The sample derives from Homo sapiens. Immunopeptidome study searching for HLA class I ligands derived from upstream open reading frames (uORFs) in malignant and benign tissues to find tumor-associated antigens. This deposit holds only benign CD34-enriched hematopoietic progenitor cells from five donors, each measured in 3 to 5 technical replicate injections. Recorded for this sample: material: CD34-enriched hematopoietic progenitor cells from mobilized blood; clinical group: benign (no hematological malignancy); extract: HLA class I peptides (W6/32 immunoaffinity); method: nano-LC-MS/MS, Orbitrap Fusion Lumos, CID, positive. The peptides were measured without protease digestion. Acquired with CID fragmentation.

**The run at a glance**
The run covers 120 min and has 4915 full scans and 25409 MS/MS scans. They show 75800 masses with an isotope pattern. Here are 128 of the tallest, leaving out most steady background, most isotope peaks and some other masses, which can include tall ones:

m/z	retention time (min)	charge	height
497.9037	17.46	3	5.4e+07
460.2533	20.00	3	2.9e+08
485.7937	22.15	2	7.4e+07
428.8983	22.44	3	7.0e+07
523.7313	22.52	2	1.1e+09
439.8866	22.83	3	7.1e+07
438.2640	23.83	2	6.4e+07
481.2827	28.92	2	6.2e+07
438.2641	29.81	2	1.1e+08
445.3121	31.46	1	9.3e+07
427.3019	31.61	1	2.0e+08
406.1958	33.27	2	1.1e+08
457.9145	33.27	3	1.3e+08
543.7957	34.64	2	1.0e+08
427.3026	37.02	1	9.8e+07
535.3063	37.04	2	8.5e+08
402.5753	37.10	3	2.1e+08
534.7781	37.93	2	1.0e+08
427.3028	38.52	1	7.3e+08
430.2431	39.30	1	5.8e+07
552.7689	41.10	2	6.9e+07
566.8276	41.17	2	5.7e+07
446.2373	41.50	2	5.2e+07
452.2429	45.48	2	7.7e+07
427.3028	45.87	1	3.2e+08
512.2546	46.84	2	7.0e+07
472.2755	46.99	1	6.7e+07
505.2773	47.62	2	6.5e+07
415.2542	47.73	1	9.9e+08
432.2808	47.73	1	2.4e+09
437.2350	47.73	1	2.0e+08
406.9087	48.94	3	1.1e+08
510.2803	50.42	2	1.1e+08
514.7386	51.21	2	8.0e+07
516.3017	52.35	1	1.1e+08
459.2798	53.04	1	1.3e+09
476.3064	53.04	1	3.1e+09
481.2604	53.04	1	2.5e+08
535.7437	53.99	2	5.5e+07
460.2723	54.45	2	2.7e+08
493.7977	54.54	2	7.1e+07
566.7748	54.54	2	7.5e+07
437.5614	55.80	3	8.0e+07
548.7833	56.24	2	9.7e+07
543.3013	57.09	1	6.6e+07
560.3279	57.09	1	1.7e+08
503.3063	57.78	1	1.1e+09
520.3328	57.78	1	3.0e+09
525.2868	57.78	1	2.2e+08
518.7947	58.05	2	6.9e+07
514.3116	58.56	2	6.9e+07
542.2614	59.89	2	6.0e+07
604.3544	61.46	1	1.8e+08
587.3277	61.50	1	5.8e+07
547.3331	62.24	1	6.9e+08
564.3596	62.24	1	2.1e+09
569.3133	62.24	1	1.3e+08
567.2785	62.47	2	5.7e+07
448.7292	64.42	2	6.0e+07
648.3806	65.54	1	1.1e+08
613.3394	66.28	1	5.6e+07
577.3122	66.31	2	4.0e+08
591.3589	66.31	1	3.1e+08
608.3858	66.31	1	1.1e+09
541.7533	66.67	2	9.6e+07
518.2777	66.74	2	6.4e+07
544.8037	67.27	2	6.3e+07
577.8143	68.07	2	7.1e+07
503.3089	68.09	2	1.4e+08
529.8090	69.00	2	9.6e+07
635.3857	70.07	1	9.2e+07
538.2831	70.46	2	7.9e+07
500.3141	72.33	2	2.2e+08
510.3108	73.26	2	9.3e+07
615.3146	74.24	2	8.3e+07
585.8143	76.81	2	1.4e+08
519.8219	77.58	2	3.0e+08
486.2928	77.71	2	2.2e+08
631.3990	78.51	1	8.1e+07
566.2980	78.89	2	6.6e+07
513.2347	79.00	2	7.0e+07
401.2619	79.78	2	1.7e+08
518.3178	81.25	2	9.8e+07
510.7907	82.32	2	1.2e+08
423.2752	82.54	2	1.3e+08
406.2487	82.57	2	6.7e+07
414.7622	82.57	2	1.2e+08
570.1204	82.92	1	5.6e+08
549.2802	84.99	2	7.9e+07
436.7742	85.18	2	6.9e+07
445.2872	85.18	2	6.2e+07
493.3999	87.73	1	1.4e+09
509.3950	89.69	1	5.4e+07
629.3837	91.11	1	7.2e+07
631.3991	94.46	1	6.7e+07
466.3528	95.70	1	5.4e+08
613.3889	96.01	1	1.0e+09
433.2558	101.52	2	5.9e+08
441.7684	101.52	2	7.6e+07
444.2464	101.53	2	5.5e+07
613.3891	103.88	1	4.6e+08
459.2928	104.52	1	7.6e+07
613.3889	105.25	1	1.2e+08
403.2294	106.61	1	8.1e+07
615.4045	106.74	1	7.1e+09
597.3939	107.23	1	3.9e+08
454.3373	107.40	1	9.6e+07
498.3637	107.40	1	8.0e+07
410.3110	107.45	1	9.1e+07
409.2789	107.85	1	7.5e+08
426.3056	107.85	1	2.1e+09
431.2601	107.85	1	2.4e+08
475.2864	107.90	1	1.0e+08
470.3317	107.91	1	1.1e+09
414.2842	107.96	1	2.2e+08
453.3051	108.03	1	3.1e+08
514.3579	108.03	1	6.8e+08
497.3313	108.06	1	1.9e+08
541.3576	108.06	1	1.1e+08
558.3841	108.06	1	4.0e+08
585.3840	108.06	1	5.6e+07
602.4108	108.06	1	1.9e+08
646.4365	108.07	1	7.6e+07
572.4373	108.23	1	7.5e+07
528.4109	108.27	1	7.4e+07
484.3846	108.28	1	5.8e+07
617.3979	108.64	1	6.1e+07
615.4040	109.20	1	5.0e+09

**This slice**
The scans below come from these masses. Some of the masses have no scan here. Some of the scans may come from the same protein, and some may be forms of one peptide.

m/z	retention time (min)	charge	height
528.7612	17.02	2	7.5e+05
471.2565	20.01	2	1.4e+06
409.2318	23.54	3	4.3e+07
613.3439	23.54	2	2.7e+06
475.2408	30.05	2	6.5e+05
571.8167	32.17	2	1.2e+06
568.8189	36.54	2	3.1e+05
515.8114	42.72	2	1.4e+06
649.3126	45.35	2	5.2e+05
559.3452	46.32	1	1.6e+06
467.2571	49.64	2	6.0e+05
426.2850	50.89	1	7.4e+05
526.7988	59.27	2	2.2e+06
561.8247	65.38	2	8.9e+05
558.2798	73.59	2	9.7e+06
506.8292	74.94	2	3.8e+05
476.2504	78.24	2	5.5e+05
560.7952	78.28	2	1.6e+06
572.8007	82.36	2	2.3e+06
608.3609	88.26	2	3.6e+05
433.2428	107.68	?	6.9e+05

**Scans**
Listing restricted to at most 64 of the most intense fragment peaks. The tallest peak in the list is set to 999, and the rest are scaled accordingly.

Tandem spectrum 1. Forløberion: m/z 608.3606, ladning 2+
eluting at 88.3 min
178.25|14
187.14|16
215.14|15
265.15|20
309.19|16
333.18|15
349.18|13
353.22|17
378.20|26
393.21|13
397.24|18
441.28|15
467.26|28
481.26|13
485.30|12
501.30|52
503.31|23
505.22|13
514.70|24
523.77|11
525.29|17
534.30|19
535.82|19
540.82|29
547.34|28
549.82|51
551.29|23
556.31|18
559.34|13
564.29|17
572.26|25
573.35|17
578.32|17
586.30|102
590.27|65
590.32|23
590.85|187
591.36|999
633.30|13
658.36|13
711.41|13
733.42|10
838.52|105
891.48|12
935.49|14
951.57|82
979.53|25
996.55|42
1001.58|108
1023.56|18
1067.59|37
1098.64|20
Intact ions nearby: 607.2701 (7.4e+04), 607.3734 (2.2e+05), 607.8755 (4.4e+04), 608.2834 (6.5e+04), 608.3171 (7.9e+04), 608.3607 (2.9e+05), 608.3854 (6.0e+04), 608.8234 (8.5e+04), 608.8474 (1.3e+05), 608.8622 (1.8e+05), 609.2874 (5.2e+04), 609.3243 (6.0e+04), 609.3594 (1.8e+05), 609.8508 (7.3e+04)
Explained peaks: 265.15: y2 +FV | 838.52: y7 | 1001.58: y8 +Y | 501.30: y8 2+ | 215.14: b2 +TL | 378.20: b3 +Y | 951.57: b8 | 1098.64: b9 +F | 549.82: b9 2+ | 540.82: b9-H2O 2+ | 187.14: a2
First choice: TLYPLHILFV 90%
From: AP-1 complex subunit beta-1 (AP1B1, Q10567)

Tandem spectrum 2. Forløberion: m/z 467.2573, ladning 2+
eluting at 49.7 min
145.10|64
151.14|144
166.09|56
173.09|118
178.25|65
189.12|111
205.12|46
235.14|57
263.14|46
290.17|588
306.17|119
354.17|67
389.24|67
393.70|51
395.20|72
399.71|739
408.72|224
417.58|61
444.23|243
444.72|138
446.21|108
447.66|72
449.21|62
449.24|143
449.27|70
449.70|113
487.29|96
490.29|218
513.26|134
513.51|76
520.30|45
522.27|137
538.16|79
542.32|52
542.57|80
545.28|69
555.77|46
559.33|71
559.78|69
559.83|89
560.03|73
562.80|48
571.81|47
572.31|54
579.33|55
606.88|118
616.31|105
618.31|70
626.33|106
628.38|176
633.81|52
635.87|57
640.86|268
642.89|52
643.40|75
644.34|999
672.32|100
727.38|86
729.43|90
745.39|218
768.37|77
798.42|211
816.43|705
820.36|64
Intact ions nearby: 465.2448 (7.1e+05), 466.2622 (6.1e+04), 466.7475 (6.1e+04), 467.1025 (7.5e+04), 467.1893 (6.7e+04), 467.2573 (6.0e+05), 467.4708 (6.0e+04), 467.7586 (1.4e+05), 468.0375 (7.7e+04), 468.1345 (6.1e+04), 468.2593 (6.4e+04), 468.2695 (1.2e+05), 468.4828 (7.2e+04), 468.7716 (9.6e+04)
Explained peaks: 189.12: y2 +AV | 290.17: y3 +T | 389.24: y4 +V | 490.29: y5 +T | 444.23: b4 | 545.28: b5 +T | 644.34: b6 +V | 745.39: b7 +T | 816.43: b8 +A | 626.33: b6-H2O | 727.38: b7-H2O | 798.42: b8-H2O | 145.10: int. TA-CO | 173.09: int. TA
First choice: MIAQTVTAV 99%
From: ADP/ATP translocase 2 (SLC25A5, P05141) (or a close relative)

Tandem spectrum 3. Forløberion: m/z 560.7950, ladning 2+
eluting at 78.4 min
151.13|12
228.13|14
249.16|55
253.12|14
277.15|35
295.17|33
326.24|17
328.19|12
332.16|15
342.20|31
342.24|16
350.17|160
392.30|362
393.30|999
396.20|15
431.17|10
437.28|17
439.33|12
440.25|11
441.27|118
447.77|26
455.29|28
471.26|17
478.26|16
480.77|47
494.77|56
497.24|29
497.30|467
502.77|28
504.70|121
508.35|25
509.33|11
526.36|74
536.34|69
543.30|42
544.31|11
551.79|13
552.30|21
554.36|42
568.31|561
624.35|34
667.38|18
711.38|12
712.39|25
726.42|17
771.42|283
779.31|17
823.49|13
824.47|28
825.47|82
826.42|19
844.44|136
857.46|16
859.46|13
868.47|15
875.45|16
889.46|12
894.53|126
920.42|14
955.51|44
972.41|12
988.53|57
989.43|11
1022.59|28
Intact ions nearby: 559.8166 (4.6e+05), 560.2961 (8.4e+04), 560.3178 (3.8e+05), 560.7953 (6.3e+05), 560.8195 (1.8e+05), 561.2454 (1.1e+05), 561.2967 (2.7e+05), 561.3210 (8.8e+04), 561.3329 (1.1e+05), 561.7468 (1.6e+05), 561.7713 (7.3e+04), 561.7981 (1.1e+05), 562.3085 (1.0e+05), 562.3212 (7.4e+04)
Explained peaks: 253.12: y2 +SF | 350.17: y3 +P | 497.24: y4 +F | 844.44: y7 +PHL | 277.15: b2 +YL | 624.35: b5 +PHL | 771.42: b6 +F | 868.47: b7 +P | 955.51: b8 +S | 478.26: b8 2+ | 332.16: y3-H2O | 826.42: y7-H2O | 249.16: a2 | 551.79: parent-H2O 2+
First choice: YLPHLFPSF 99%
From: Ral GTPase-activating protein subunit alpha-2 (RALGAPA2, Q2PPJ7)

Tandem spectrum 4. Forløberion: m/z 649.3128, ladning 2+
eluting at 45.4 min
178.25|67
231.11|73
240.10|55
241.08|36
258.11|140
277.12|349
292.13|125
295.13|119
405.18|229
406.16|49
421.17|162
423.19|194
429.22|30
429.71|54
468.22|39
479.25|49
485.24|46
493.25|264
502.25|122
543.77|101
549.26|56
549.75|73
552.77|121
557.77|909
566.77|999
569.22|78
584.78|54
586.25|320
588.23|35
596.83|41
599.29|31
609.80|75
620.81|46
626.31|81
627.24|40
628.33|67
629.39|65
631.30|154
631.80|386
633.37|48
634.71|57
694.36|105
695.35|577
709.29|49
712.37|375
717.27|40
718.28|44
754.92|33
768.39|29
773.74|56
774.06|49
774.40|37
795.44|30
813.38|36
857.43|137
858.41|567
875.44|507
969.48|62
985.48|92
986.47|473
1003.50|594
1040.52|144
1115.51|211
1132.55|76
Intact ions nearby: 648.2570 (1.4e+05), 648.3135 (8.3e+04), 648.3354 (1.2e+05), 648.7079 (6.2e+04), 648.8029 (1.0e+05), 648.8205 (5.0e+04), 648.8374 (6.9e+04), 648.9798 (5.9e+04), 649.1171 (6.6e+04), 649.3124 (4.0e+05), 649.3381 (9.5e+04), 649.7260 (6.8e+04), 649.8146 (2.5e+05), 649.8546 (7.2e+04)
Explained peaks: 295.13: y2 +EF | 423.19: y3 +Q | 586.25: y4 +Y | 813.38: y6 +NI | 969.48: y7 +R | 1040.52: y8 +A | 258.11: b2 +QE | 485.24: b4 +AR | 599.29: b5 +N | 712.37: b6 +I | 875.44: b7 +Y | 1003.50: b8 +Q | 502.25: b8 2+ | 566.77: b9 2+ +E | 277.12: y2-H2O | 405.18: y3-H2O | 406.16: y3-NH3 | 569.22: y4-NH3 | 240.10: b2-H2O | 241.08: b2-NH3 | 468.22: b4-NH3 | 694.36: b6-H2O | 695.35: b6-NH3 | 857.43: b7-H2O | 858.41: b7-NH3 | 429.22: b7-H2O 2+ | 429.71: b7-NH3 2+ | 985.48: b8-H2O | 986.47: b8-NH3 | 493.25: b8-H2O 2+ | 1115.51: b9-NH3 | 557.77: b9-H2O 2+ | 292.13: int. YQ | 421.17: int. YQE
First choice: QEARNIYQEF 99%
From: Regulator of G-protein signaling 14 (RGS14, O43566)

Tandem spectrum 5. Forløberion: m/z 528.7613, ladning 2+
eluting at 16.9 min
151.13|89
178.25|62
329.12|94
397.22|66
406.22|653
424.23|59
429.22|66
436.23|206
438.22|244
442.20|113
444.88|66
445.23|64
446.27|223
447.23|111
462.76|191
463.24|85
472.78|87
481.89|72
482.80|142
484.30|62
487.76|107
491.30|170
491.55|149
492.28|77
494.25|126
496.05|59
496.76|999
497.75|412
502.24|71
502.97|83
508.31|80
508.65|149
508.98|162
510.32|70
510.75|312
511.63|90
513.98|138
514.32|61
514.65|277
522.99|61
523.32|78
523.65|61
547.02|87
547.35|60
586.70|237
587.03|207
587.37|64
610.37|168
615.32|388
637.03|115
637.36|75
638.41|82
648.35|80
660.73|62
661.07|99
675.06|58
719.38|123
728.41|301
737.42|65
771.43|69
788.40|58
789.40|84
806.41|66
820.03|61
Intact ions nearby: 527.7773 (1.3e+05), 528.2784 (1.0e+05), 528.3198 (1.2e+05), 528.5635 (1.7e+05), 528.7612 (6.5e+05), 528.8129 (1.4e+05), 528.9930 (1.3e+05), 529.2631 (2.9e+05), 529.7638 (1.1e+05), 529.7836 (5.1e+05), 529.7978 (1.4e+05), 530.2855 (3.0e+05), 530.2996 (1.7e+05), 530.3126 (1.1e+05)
Explained peaks: 329.12: y2 +M[+15.9949]Y | 442.20: y3 +I | 615.32: b6 | 728.41: b7 +I | 438.22: b8 2+ +M[+15.9949] | 429.22: b8-H2O 2+ | 496.76: parent-CH4SO 2+
First choice: GRKGTDIM[+15.9949]Y 90%
From: ADP/ATP translocase 2 (SLC25A5, P05141)

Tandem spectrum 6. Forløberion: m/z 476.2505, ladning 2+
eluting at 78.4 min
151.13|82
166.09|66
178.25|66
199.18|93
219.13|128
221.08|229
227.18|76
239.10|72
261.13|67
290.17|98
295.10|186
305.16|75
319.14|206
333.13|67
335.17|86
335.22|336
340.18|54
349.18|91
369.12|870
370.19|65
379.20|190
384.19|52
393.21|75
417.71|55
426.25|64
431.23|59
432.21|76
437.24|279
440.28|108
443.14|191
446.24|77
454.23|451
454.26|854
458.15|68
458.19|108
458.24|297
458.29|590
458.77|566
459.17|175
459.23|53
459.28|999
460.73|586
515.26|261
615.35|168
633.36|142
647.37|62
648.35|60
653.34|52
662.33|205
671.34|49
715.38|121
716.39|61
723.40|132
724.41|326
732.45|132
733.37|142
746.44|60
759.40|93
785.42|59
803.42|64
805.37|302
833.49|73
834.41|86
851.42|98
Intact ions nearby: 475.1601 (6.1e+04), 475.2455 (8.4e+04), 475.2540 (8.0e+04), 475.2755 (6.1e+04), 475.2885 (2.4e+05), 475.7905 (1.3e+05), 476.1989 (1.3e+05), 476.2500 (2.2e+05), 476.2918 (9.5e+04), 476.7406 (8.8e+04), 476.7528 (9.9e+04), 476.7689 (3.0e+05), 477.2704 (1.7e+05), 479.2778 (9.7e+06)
Explained peaks: 219.13: y2 +TV | 290.17: y3 +A | 437.24: y4 +F | 633.36: y6 +PV | 319.14: b3 +NGF | 515.26: b5 +PV | 662.33: b6 +F | 733.37: b7 +A | 834.41: b8 +T | 615.35: y6-H2O
First choice: NGFPVFATV 90%
From: DNA replication licensing factor MCM2 (MCM2, P49736)

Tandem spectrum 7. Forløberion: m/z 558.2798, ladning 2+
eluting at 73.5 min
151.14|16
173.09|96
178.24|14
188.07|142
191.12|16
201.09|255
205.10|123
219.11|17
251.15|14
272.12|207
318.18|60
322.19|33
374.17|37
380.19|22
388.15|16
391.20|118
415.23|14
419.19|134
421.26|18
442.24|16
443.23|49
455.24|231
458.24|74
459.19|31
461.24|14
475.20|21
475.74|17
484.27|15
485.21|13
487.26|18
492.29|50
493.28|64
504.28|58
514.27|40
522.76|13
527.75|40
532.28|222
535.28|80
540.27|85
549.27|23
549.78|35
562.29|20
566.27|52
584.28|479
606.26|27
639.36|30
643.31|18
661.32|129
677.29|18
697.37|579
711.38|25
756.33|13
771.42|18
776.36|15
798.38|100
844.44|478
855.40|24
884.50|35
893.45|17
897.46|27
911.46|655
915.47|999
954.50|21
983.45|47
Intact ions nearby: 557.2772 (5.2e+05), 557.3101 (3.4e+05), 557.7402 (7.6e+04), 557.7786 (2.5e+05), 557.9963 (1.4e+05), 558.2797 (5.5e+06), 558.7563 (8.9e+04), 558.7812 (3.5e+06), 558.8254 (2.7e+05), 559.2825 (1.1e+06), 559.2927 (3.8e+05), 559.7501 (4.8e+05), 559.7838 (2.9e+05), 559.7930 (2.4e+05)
Explained peaks: 205.10: y1 +W | 318.18: y2 +L | 455.24: y3 +H | 584.28: y4 +E | 697.37: y5 +L | 844.44: y6 +F | 915.47: y7 +A | 458.24: y7 2+ | 522.76: y8 2+ +E | 201.09: b2 +AE | 272.12: b3 +A | 419.19: b4 +F | 532.28: b5 +L | 661.32: b6 +E | 798.38: b7 +H | 911.46: b8 +L | 566.27: y4-H2O | 897.46: y7-H2O | 514.27: b5-H2O | 643.31: b6-H2O | 893.45: b8-H2O | 173.09: a2 | 391.20: a4 | 504.28: a5 | 549.27: parent-H2O 2+ | 191.12: int. AF-CO | 219.11: int. AF | 251.15: int. HL | 380.19: int. LEH | 461.24: int. EAFL | 493.28: int. LEHL
First choice: AEAFLEHLW 99%
From: RNA polymerase I-specific transcription initiation factor RRN3 (RRN3, Q9NYV6) (or a close relative)

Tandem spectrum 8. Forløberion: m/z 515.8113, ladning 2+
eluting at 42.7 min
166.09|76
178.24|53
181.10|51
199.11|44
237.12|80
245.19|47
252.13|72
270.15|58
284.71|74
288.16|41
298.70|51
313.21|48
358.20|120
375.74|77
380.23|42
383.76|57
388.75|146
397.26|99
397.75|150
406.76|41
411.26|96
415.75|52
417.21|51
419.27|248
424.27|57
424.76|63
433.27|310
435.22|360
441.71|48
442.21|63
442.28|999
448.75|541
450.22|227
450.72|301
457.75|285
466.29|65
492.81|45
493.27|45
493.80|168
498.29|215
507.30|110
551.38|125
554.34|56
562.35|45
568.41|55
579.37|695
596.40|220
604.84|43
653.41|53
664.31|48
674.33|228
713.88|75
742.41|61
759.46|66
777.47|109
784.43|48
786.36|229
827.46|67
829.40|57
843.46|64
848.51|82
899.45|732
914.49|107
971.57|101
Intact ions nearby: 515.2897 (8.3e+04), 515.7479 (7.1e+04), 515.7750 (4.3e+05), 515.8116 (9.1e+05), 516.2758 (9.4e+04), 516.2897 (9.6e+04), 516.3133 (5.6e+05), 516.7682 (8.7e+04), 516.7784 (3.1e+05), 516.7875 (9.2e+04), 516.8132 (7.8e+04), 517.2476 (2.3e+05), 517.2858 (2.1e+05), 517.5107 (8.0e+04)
Explained peaks: 166.09: y1 +F | 237.12: y2 +A | 435.22: y4 +PT | 313.21: b2 +RR | 596.40: b5 +GII | 298.70: b5 2+ | 397.75: b7 2+ +PT | 433.27: b8 2+ +A | 417.21: y4-H2O | 466.29: b4-NH3 | 579.37: b5-NH3 | 777.47: b7-NH3 | 388.75: b7-H2O 2+ | 848.51: b8-NH3 | 424.27: b8-H2O 2+ | 424.76: b8-NH3 2+ | 568.41: a5 | 507.30: parent-NH3 2+ | 252.13: int. PTA-H2O | 270.15: int. PTA
First choice: RRGIIPTAF 99%
From: Ral GTPase-activating protein subunit alpha-2 (RALGAPA2, Q2PPJ7)

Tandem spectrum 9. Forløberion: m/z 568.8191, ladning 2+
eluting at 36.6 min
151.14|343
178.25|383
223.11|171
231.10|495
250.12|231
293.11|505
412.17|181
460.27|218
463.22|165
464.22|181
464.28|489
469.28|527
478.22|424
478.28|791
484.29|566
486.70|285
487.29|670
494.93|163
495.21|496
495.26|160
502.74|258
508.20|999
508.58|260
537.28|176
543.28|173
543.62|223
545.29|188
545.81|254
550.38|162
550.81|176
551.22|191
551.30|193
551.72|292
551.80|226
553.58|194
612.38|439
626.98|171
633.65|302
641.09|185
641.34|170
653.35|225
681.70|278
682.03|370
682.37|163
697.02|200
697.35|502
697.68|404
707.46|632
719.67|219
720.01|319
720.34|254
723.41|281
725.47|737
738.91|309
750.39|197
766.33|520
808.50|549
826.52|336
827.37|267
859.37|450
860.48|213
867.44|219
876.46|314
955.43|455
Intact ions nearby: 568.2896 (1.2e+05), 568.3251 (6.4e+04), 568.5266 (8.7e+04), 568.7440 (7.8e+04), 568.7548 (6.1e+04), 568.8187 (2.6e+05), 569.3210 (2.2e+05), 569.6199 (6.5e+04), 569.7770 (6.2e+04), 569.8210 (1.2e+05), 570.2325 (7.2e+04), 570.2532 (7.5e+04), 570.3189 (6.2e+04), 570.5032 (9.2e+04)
Explained peaks: 412.17: y3 +TEY | 653.35: y5 +KI | 867.44: y7 +VD | 484.29: b4 | 612.38: b5 +K | 725.47: b6 +I | 826.52: b7 +T | 478.28: b8 2+ +E | 293.11: y2-H2O | 707.46: b6-H2O | 808.50: b7-H2O | 469.28: b8-H2O 2+
First choice: IRVDKITEY 99%
From: AP-1 complex subunit beta-1 (AP1B1, Q10567) (or a close relative)

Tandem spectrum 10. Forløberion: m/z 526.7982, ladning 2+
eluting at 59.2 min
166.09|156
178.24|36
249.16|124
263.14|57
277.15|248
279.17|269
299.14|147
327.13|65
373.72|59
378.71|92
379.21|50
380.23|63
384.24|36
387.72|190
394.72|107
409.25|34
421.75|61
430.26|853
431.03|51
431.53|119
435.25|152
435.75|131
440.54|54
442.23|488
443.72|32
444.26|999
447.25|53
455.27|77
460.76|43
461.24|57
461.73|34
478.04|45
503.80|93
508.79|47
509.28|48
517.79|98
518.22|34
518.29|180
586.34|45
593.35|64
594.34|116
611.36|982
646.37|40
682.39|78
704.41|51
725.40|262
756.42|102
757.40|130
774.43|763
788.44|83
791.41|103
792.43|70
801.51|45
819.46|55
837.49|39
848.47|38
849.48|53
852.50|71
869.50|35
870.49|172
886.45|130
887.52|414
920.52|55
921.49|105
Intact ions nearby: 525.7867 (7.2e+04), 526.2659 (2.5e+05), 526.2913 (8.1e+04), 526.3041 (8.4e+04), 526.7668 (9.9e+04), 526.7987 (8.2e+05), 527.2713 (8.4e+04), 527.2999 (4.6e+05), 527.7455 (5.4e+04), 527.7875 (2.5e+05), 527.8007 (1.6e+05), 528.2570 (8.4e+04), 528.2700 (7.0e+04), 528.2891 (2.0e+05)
Explained peaks: 166.09: y1 +F | 279.17: y2 +L | 442.23: y3 +Y | 384.24: b3 +QRV | 455.27: b4 +A | 611.36: b6 +GV | 774.43: b7 +Y | 387.72: b7 2+ | 887.52: b8 +L | 444.26: b8 2+ | 593.35: b6-H2O | 594.34: b6-NH3 | 756.42: b7-H2O | 757.40: b7-NH3 | 378.71: b7-H2O 2+ | 379.21: b7-NH3 2+ | 869.50: b8-H2O | 870.49: b8-NH3 | 435.25: b8-H2O 2+ | 435.75: b8-NH3 2+ | 517.79: parent-H2O 2+ | 249.16: int. YL-CO | 263.14: int. VY | 277.15: int. YL
First choice: QRVAGVYLF 99%
From: Phosphatidylserine synthase 1 (PTDSS1, P48651)

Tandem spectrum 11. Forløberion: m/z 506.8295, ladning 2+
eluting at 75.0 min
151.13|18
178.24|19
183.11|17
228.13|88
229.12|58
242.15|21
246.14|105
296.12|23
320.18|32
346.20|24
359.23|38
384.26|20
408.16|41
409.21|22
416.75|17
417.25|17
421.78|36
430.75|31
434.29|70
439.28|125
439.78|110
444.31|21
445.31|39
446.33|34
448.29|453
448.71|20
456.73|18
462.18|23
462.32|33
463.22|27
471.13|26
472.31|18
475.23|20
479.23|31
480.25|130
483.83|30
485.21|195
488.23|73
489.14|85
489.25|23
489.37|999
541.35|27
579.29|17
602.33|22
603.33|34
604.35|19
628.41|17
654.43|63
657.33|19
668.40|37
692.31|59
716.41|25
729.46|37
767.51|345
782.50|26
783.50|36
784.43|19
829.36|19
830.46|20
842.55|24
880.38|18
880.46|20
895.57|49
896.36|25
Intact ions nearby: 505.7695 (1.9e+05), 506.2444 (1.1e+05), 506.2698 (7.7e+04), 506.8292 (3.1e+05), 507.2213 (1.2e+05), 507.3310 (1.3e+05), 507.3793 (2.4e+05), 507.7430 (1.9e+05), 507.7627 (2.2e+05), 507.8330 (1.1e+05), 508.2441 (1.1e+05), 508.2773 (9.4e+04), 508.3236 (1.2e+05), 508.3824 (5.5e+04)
Explained peaks: 246.14: y2 +QV | 359.23: y3 +L | 472.31: y4 +L | 628.41: y5 +R | 729.46: y6 +T | 842.55: y7 +L | 421.78: y7 2+ | 541.35: b5 | 654.43: b6 +L | 767.51: b7 +L | 384.26: b7 2+ | 895.57: b8 +Q | 448.29: b8 2+ | 228.13: y2-H2O | 229.12: y2-NH3 | 439.28: b8-H2O 2+ | 439.78: b8-NH3 2+
First choice: GLLTRLLQV 99%
From: Short transient receptor potential channel 4-associated protein (TRPC4AP, Q8TEL6)

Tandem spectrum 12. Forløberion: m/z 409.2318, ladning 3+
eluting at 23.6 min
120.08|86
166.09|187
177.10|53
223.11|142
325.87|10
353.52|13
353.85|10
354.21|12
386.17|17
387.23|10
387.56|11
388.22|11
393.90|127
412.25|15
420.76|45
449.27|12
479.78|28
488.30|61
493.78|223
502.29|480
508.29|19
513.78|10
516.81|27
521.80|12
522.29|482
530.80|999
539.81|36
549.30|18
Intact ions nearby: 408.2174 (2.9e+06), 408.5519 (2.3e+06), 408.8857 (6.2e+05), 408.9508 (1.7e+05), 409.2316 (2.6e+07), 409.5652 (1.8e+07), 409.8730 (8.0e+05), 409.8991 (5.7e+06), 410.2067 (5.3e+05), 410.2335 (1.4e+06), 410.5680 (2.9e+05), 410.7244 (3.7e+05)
Explained peaks: 166.09: y1 +F | 223.11: y2 +G | 386.17: y3 +Y | 549.30: y9 2+ | 420.76: b7 2+ | 502.29: b8 2+ +Y | 530.80: b9 2+ +G | 412.25: b7-NH3 2+ | 493.78: b8-NH3 2+ | 521.80: b9-H2O 2+ | 522.29: b9-NH3 2+ | 120.08: Imm-F
First choice: KRQGRTLYGF 90%
From: Histone H4 (H4C1, P62805)

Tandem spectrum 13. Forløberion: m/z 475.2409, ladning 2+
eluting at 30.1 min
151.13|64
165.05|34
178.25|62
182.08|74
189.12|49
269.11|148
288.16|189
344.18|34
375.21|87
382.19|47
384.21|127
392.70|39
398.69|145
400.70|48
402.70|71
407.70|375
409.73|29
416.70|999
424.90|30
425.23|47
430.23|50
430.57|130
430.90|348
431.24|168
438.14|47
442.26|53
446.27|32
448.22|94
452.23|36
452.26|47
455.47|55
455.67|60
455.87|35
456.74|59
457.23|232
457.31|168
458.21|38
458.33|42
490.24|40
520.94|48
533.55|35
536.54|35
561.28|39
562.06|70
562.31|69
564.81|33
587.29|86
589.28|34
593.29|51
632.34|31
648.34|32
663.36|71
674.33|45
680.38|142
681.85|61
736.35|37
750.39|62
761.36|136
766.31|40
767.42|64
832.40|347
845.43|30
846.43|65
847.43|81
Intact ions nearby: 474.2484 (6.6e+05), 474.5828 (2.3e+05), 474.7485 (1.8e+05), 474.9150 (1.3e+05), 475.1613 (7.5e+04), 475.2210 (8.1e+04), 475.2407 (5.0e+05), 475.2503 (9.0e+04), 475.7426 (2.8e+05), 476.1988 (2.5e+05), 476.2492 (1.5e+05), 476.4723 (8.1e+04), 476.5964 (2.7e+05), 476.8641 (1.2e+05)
Explained peaks: 189.12: y2 +AV | 589.28: y6 | 736.35: y7 +F | 587.29: b5 | 674.33: b6 +S | 761.36: b7 +S | 832.40: b8 +A | 416.70: b8 2+ | 407.70: b8-H2O 2+
First choice: GRFPESSAV 99%
From: SAFB-like transcription modulator (SLTM, Q9NWH9)

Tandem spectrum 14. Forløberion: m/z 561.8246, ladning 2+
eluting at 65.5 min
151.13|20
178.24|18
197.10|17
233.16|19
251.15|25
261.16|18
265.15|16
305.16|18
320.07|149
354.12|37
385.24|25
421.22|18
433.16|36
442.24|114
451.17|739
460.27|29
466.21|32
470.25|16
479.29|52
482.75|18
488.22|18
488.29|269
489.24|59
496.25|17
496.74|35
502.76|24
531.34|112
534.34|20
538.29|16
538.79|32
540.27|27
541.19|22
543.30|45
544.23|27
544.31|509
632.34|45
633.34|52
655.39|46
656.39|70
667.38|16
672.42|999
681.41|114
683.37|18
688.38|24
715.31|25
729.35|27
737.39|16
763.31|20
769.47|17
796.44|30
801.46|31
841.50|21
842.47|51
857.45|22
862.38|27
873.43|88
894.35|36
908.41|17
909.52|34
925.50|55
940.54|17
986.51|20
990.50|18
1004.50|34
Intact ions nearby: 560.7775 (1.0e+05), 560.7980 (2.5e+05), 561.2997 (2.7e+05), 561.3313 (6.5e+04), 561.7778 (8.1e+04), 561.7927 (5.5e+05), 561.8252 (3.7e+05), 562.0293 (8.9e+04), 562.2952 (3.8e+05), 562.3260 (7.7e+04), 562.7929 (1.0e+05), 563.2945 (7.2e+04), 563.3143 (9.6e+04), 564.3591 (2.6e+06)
Explained peaks: 681.41: y5 | 796.44: y6 +D | 909.52: y7 +L | 442.24: b4 | 688.38: b6 +VF | 801.46: b7 +L | 479.29: b8 2+ +R | 305.16: y2-NH3 | 197.10: b2-NH3 | 940.54: b8-NH3
First choice: GRLDVFLRF 90%
From: NLR family CARD domain-containing protein 3 (NLRC3, Q7RTR2)

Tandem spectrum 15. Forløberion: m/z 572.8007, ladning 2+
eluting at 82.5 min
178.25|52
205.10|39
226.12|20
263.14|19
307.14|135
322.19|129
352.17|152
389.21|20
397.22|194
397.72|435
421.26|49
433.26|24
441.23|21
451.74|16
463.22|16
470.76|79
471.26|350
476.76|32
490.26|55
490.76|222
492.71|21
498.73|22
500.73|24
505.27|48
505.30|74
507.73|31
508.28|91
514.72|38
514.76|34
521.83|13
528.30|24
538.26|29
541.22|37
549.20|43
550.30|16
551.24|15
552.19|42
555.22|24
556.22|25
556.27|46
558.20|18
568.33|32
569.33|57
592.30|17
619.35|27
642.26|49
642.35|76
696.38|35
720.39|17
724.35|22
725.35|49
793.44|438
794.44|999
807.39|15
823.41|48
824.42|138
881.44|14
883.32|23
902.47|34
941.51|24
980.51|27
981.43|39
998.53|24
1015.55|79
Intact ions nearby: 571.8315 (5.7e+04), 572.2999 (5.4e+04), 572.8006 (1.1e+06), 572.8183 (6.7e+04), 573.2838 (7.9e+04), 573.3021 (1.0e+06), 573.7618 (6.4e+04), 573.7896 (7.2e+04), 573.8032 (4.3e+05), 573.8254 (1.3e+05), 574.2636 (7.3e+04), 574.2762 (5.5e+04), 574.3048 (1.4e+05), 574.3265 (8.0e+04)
Explained peaks: 322.19: y2 +RF | 421.26: y3 +V | 568.33: y4 +F | 696.38: y5 +Q | 793.44: y6 +P | 397.22: y6 2+ | 470.76: y7 2+ +F | 205.10: b2 +FG | 352.17: b3 +F | 724.35: b6 +PQF | 823.41: b7 +V | 490.26: b8 2+ +R
First choice: FGFPQFVRF 99%
From: Ribonuclease H2 subunit A (RNASEH2A, O75792)

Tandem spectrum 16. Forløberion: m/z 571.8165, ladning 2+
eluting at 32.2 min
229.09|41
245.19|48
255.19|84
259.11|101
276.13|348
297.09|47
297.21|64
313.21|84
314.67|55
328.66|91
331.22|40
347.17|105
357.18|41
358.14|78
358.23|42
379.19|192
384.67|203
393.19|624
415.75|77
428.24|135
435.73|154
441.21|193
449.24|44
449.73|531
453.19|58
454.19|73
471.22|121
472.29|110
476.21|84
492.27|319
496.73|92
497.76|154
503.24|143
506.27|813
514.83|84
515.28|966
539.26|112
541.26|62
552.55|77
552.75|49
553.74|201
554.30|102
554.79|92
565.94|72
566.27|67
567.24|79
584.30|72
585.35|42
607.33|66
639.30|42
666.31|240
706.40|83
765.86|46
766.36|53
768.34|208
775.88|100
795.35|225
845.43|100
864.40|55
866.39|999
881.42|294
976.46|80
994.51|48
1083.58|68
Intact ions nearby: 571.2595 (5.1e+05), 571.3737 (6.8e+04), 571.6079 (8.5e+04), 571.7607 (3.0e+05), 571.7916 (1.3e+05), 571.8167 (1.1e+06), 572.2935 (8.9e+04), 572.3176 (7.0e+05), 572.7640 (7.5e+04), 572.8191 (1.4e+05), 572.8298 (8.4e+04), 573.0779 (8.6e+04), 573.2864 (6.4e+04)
Explained peaks: 245.19: y2 +LL | 313.21: b2 +RR | 428.24: b3 +D | 328.66: b5 2+ +NN | 393.19: b6 2+ +E | 449.73: b7 2+ +L | 506.27: b8 2+ +L | 639.30: b5-NH3 | 768.34: b6-NH3 | 384.67: b6-NH3 2+ | 881.42: b7-NH3 | 441.21: b7-NH3 2+ | 994.51: b8-NH3 | 497.76: b8-NH3 2+ | 357.18: int. NEL | 358.14: int. NNE | 471.22: int. NNEL
First choice: RRDNNELLL 99%
From: DNA replication licensing factor MCM2 (MCM2, P49736)
Probably mixed in: FQAEVNRMM[+15.9949], charge 2, m/z 571.26; its peaks: 276.13: b2 | 297.09: y2 | 347.17: b3 | 453.19: y3 | 476.21: b4 | 567.24: y4 | 666.31: y5 | 795.35: y6 | 845.43: b7 | 866.39: y7 | 976.46: b8

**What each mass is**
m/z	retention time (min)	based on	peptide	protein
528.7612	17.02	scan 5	GRKGTDIM[+15.9949]Y	SLC25A5
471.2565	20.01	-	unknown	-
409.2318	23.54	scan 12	KRQGRTLYGF	H4C1
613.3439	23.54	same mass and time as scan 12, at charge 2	KRQGRTLYGF	H4C1
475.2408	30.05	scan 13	GRFPESSAV	SLTM
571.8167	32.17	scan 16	RRDNNELLL	MCM2
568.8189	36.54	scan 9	IRVDKITEY	AP1B1 (or a close relative)
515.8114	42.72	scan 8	RRGIIPTAF	RALGAPA2
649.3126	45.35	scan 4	QEARNIYQEF	RGS14
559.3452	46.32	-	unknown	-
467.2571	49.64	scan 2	MIAQTVTAV	SLC25A5 (or a close relative)
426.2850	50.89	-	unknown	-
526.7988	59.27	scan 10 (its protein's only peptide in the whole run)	QRVAGVYLF	PTDSS1 (rests on one peptide)
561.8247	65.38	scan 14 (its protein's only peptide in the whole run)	GRLDVFLRF	NLRC3 (rests on one peptide)
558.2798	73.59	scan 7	AEAFLEHLW	RRN3 (or a close relative)
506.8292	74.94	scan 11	GLLTRLLQV	TRPC4AP
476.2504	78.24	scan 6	NGFPVFATV	MCM2
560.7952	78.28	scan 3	YLPHLFPSF	RALGAPA2
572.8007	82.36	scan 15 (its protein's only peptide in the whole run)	FGFPQFVRF	RNASEH2A (rests on one peptide)
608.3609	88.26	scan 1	TLYPLHILFV	AP1B1
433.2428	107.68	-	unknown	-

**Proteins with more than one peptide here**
- Scans 1 and 9: 2 peptides of AP-1 complex subunit beta-1 (AP1B1, Q10567). These scans cover residues 113-121 and 827-836 of its 949 residues. 1 of the peptides could also come from a close relative.
- Scans 2 and 5: 2 peptides of ADP/ATP translocase 2 (SLC25A5, P05141). These scans cover residues 215-223 and 243-251 of its 298 residues. 1 of the peptides could also come from a close relative.
- Scans 3 and 8: 2 peptides of Ral GTPase-activating protein subunit alpha-2 (RALGAPA2, Q2PPJ7). These scans cover residues 249-257 and 1757-1765 of its 1873 residues.
- Scans 6 and 16: 2 peptides of DNA replication licensing factor MCM2 (MCM2, P49736). These scans cover residues 430-438 and 825-833 of its 904 residues.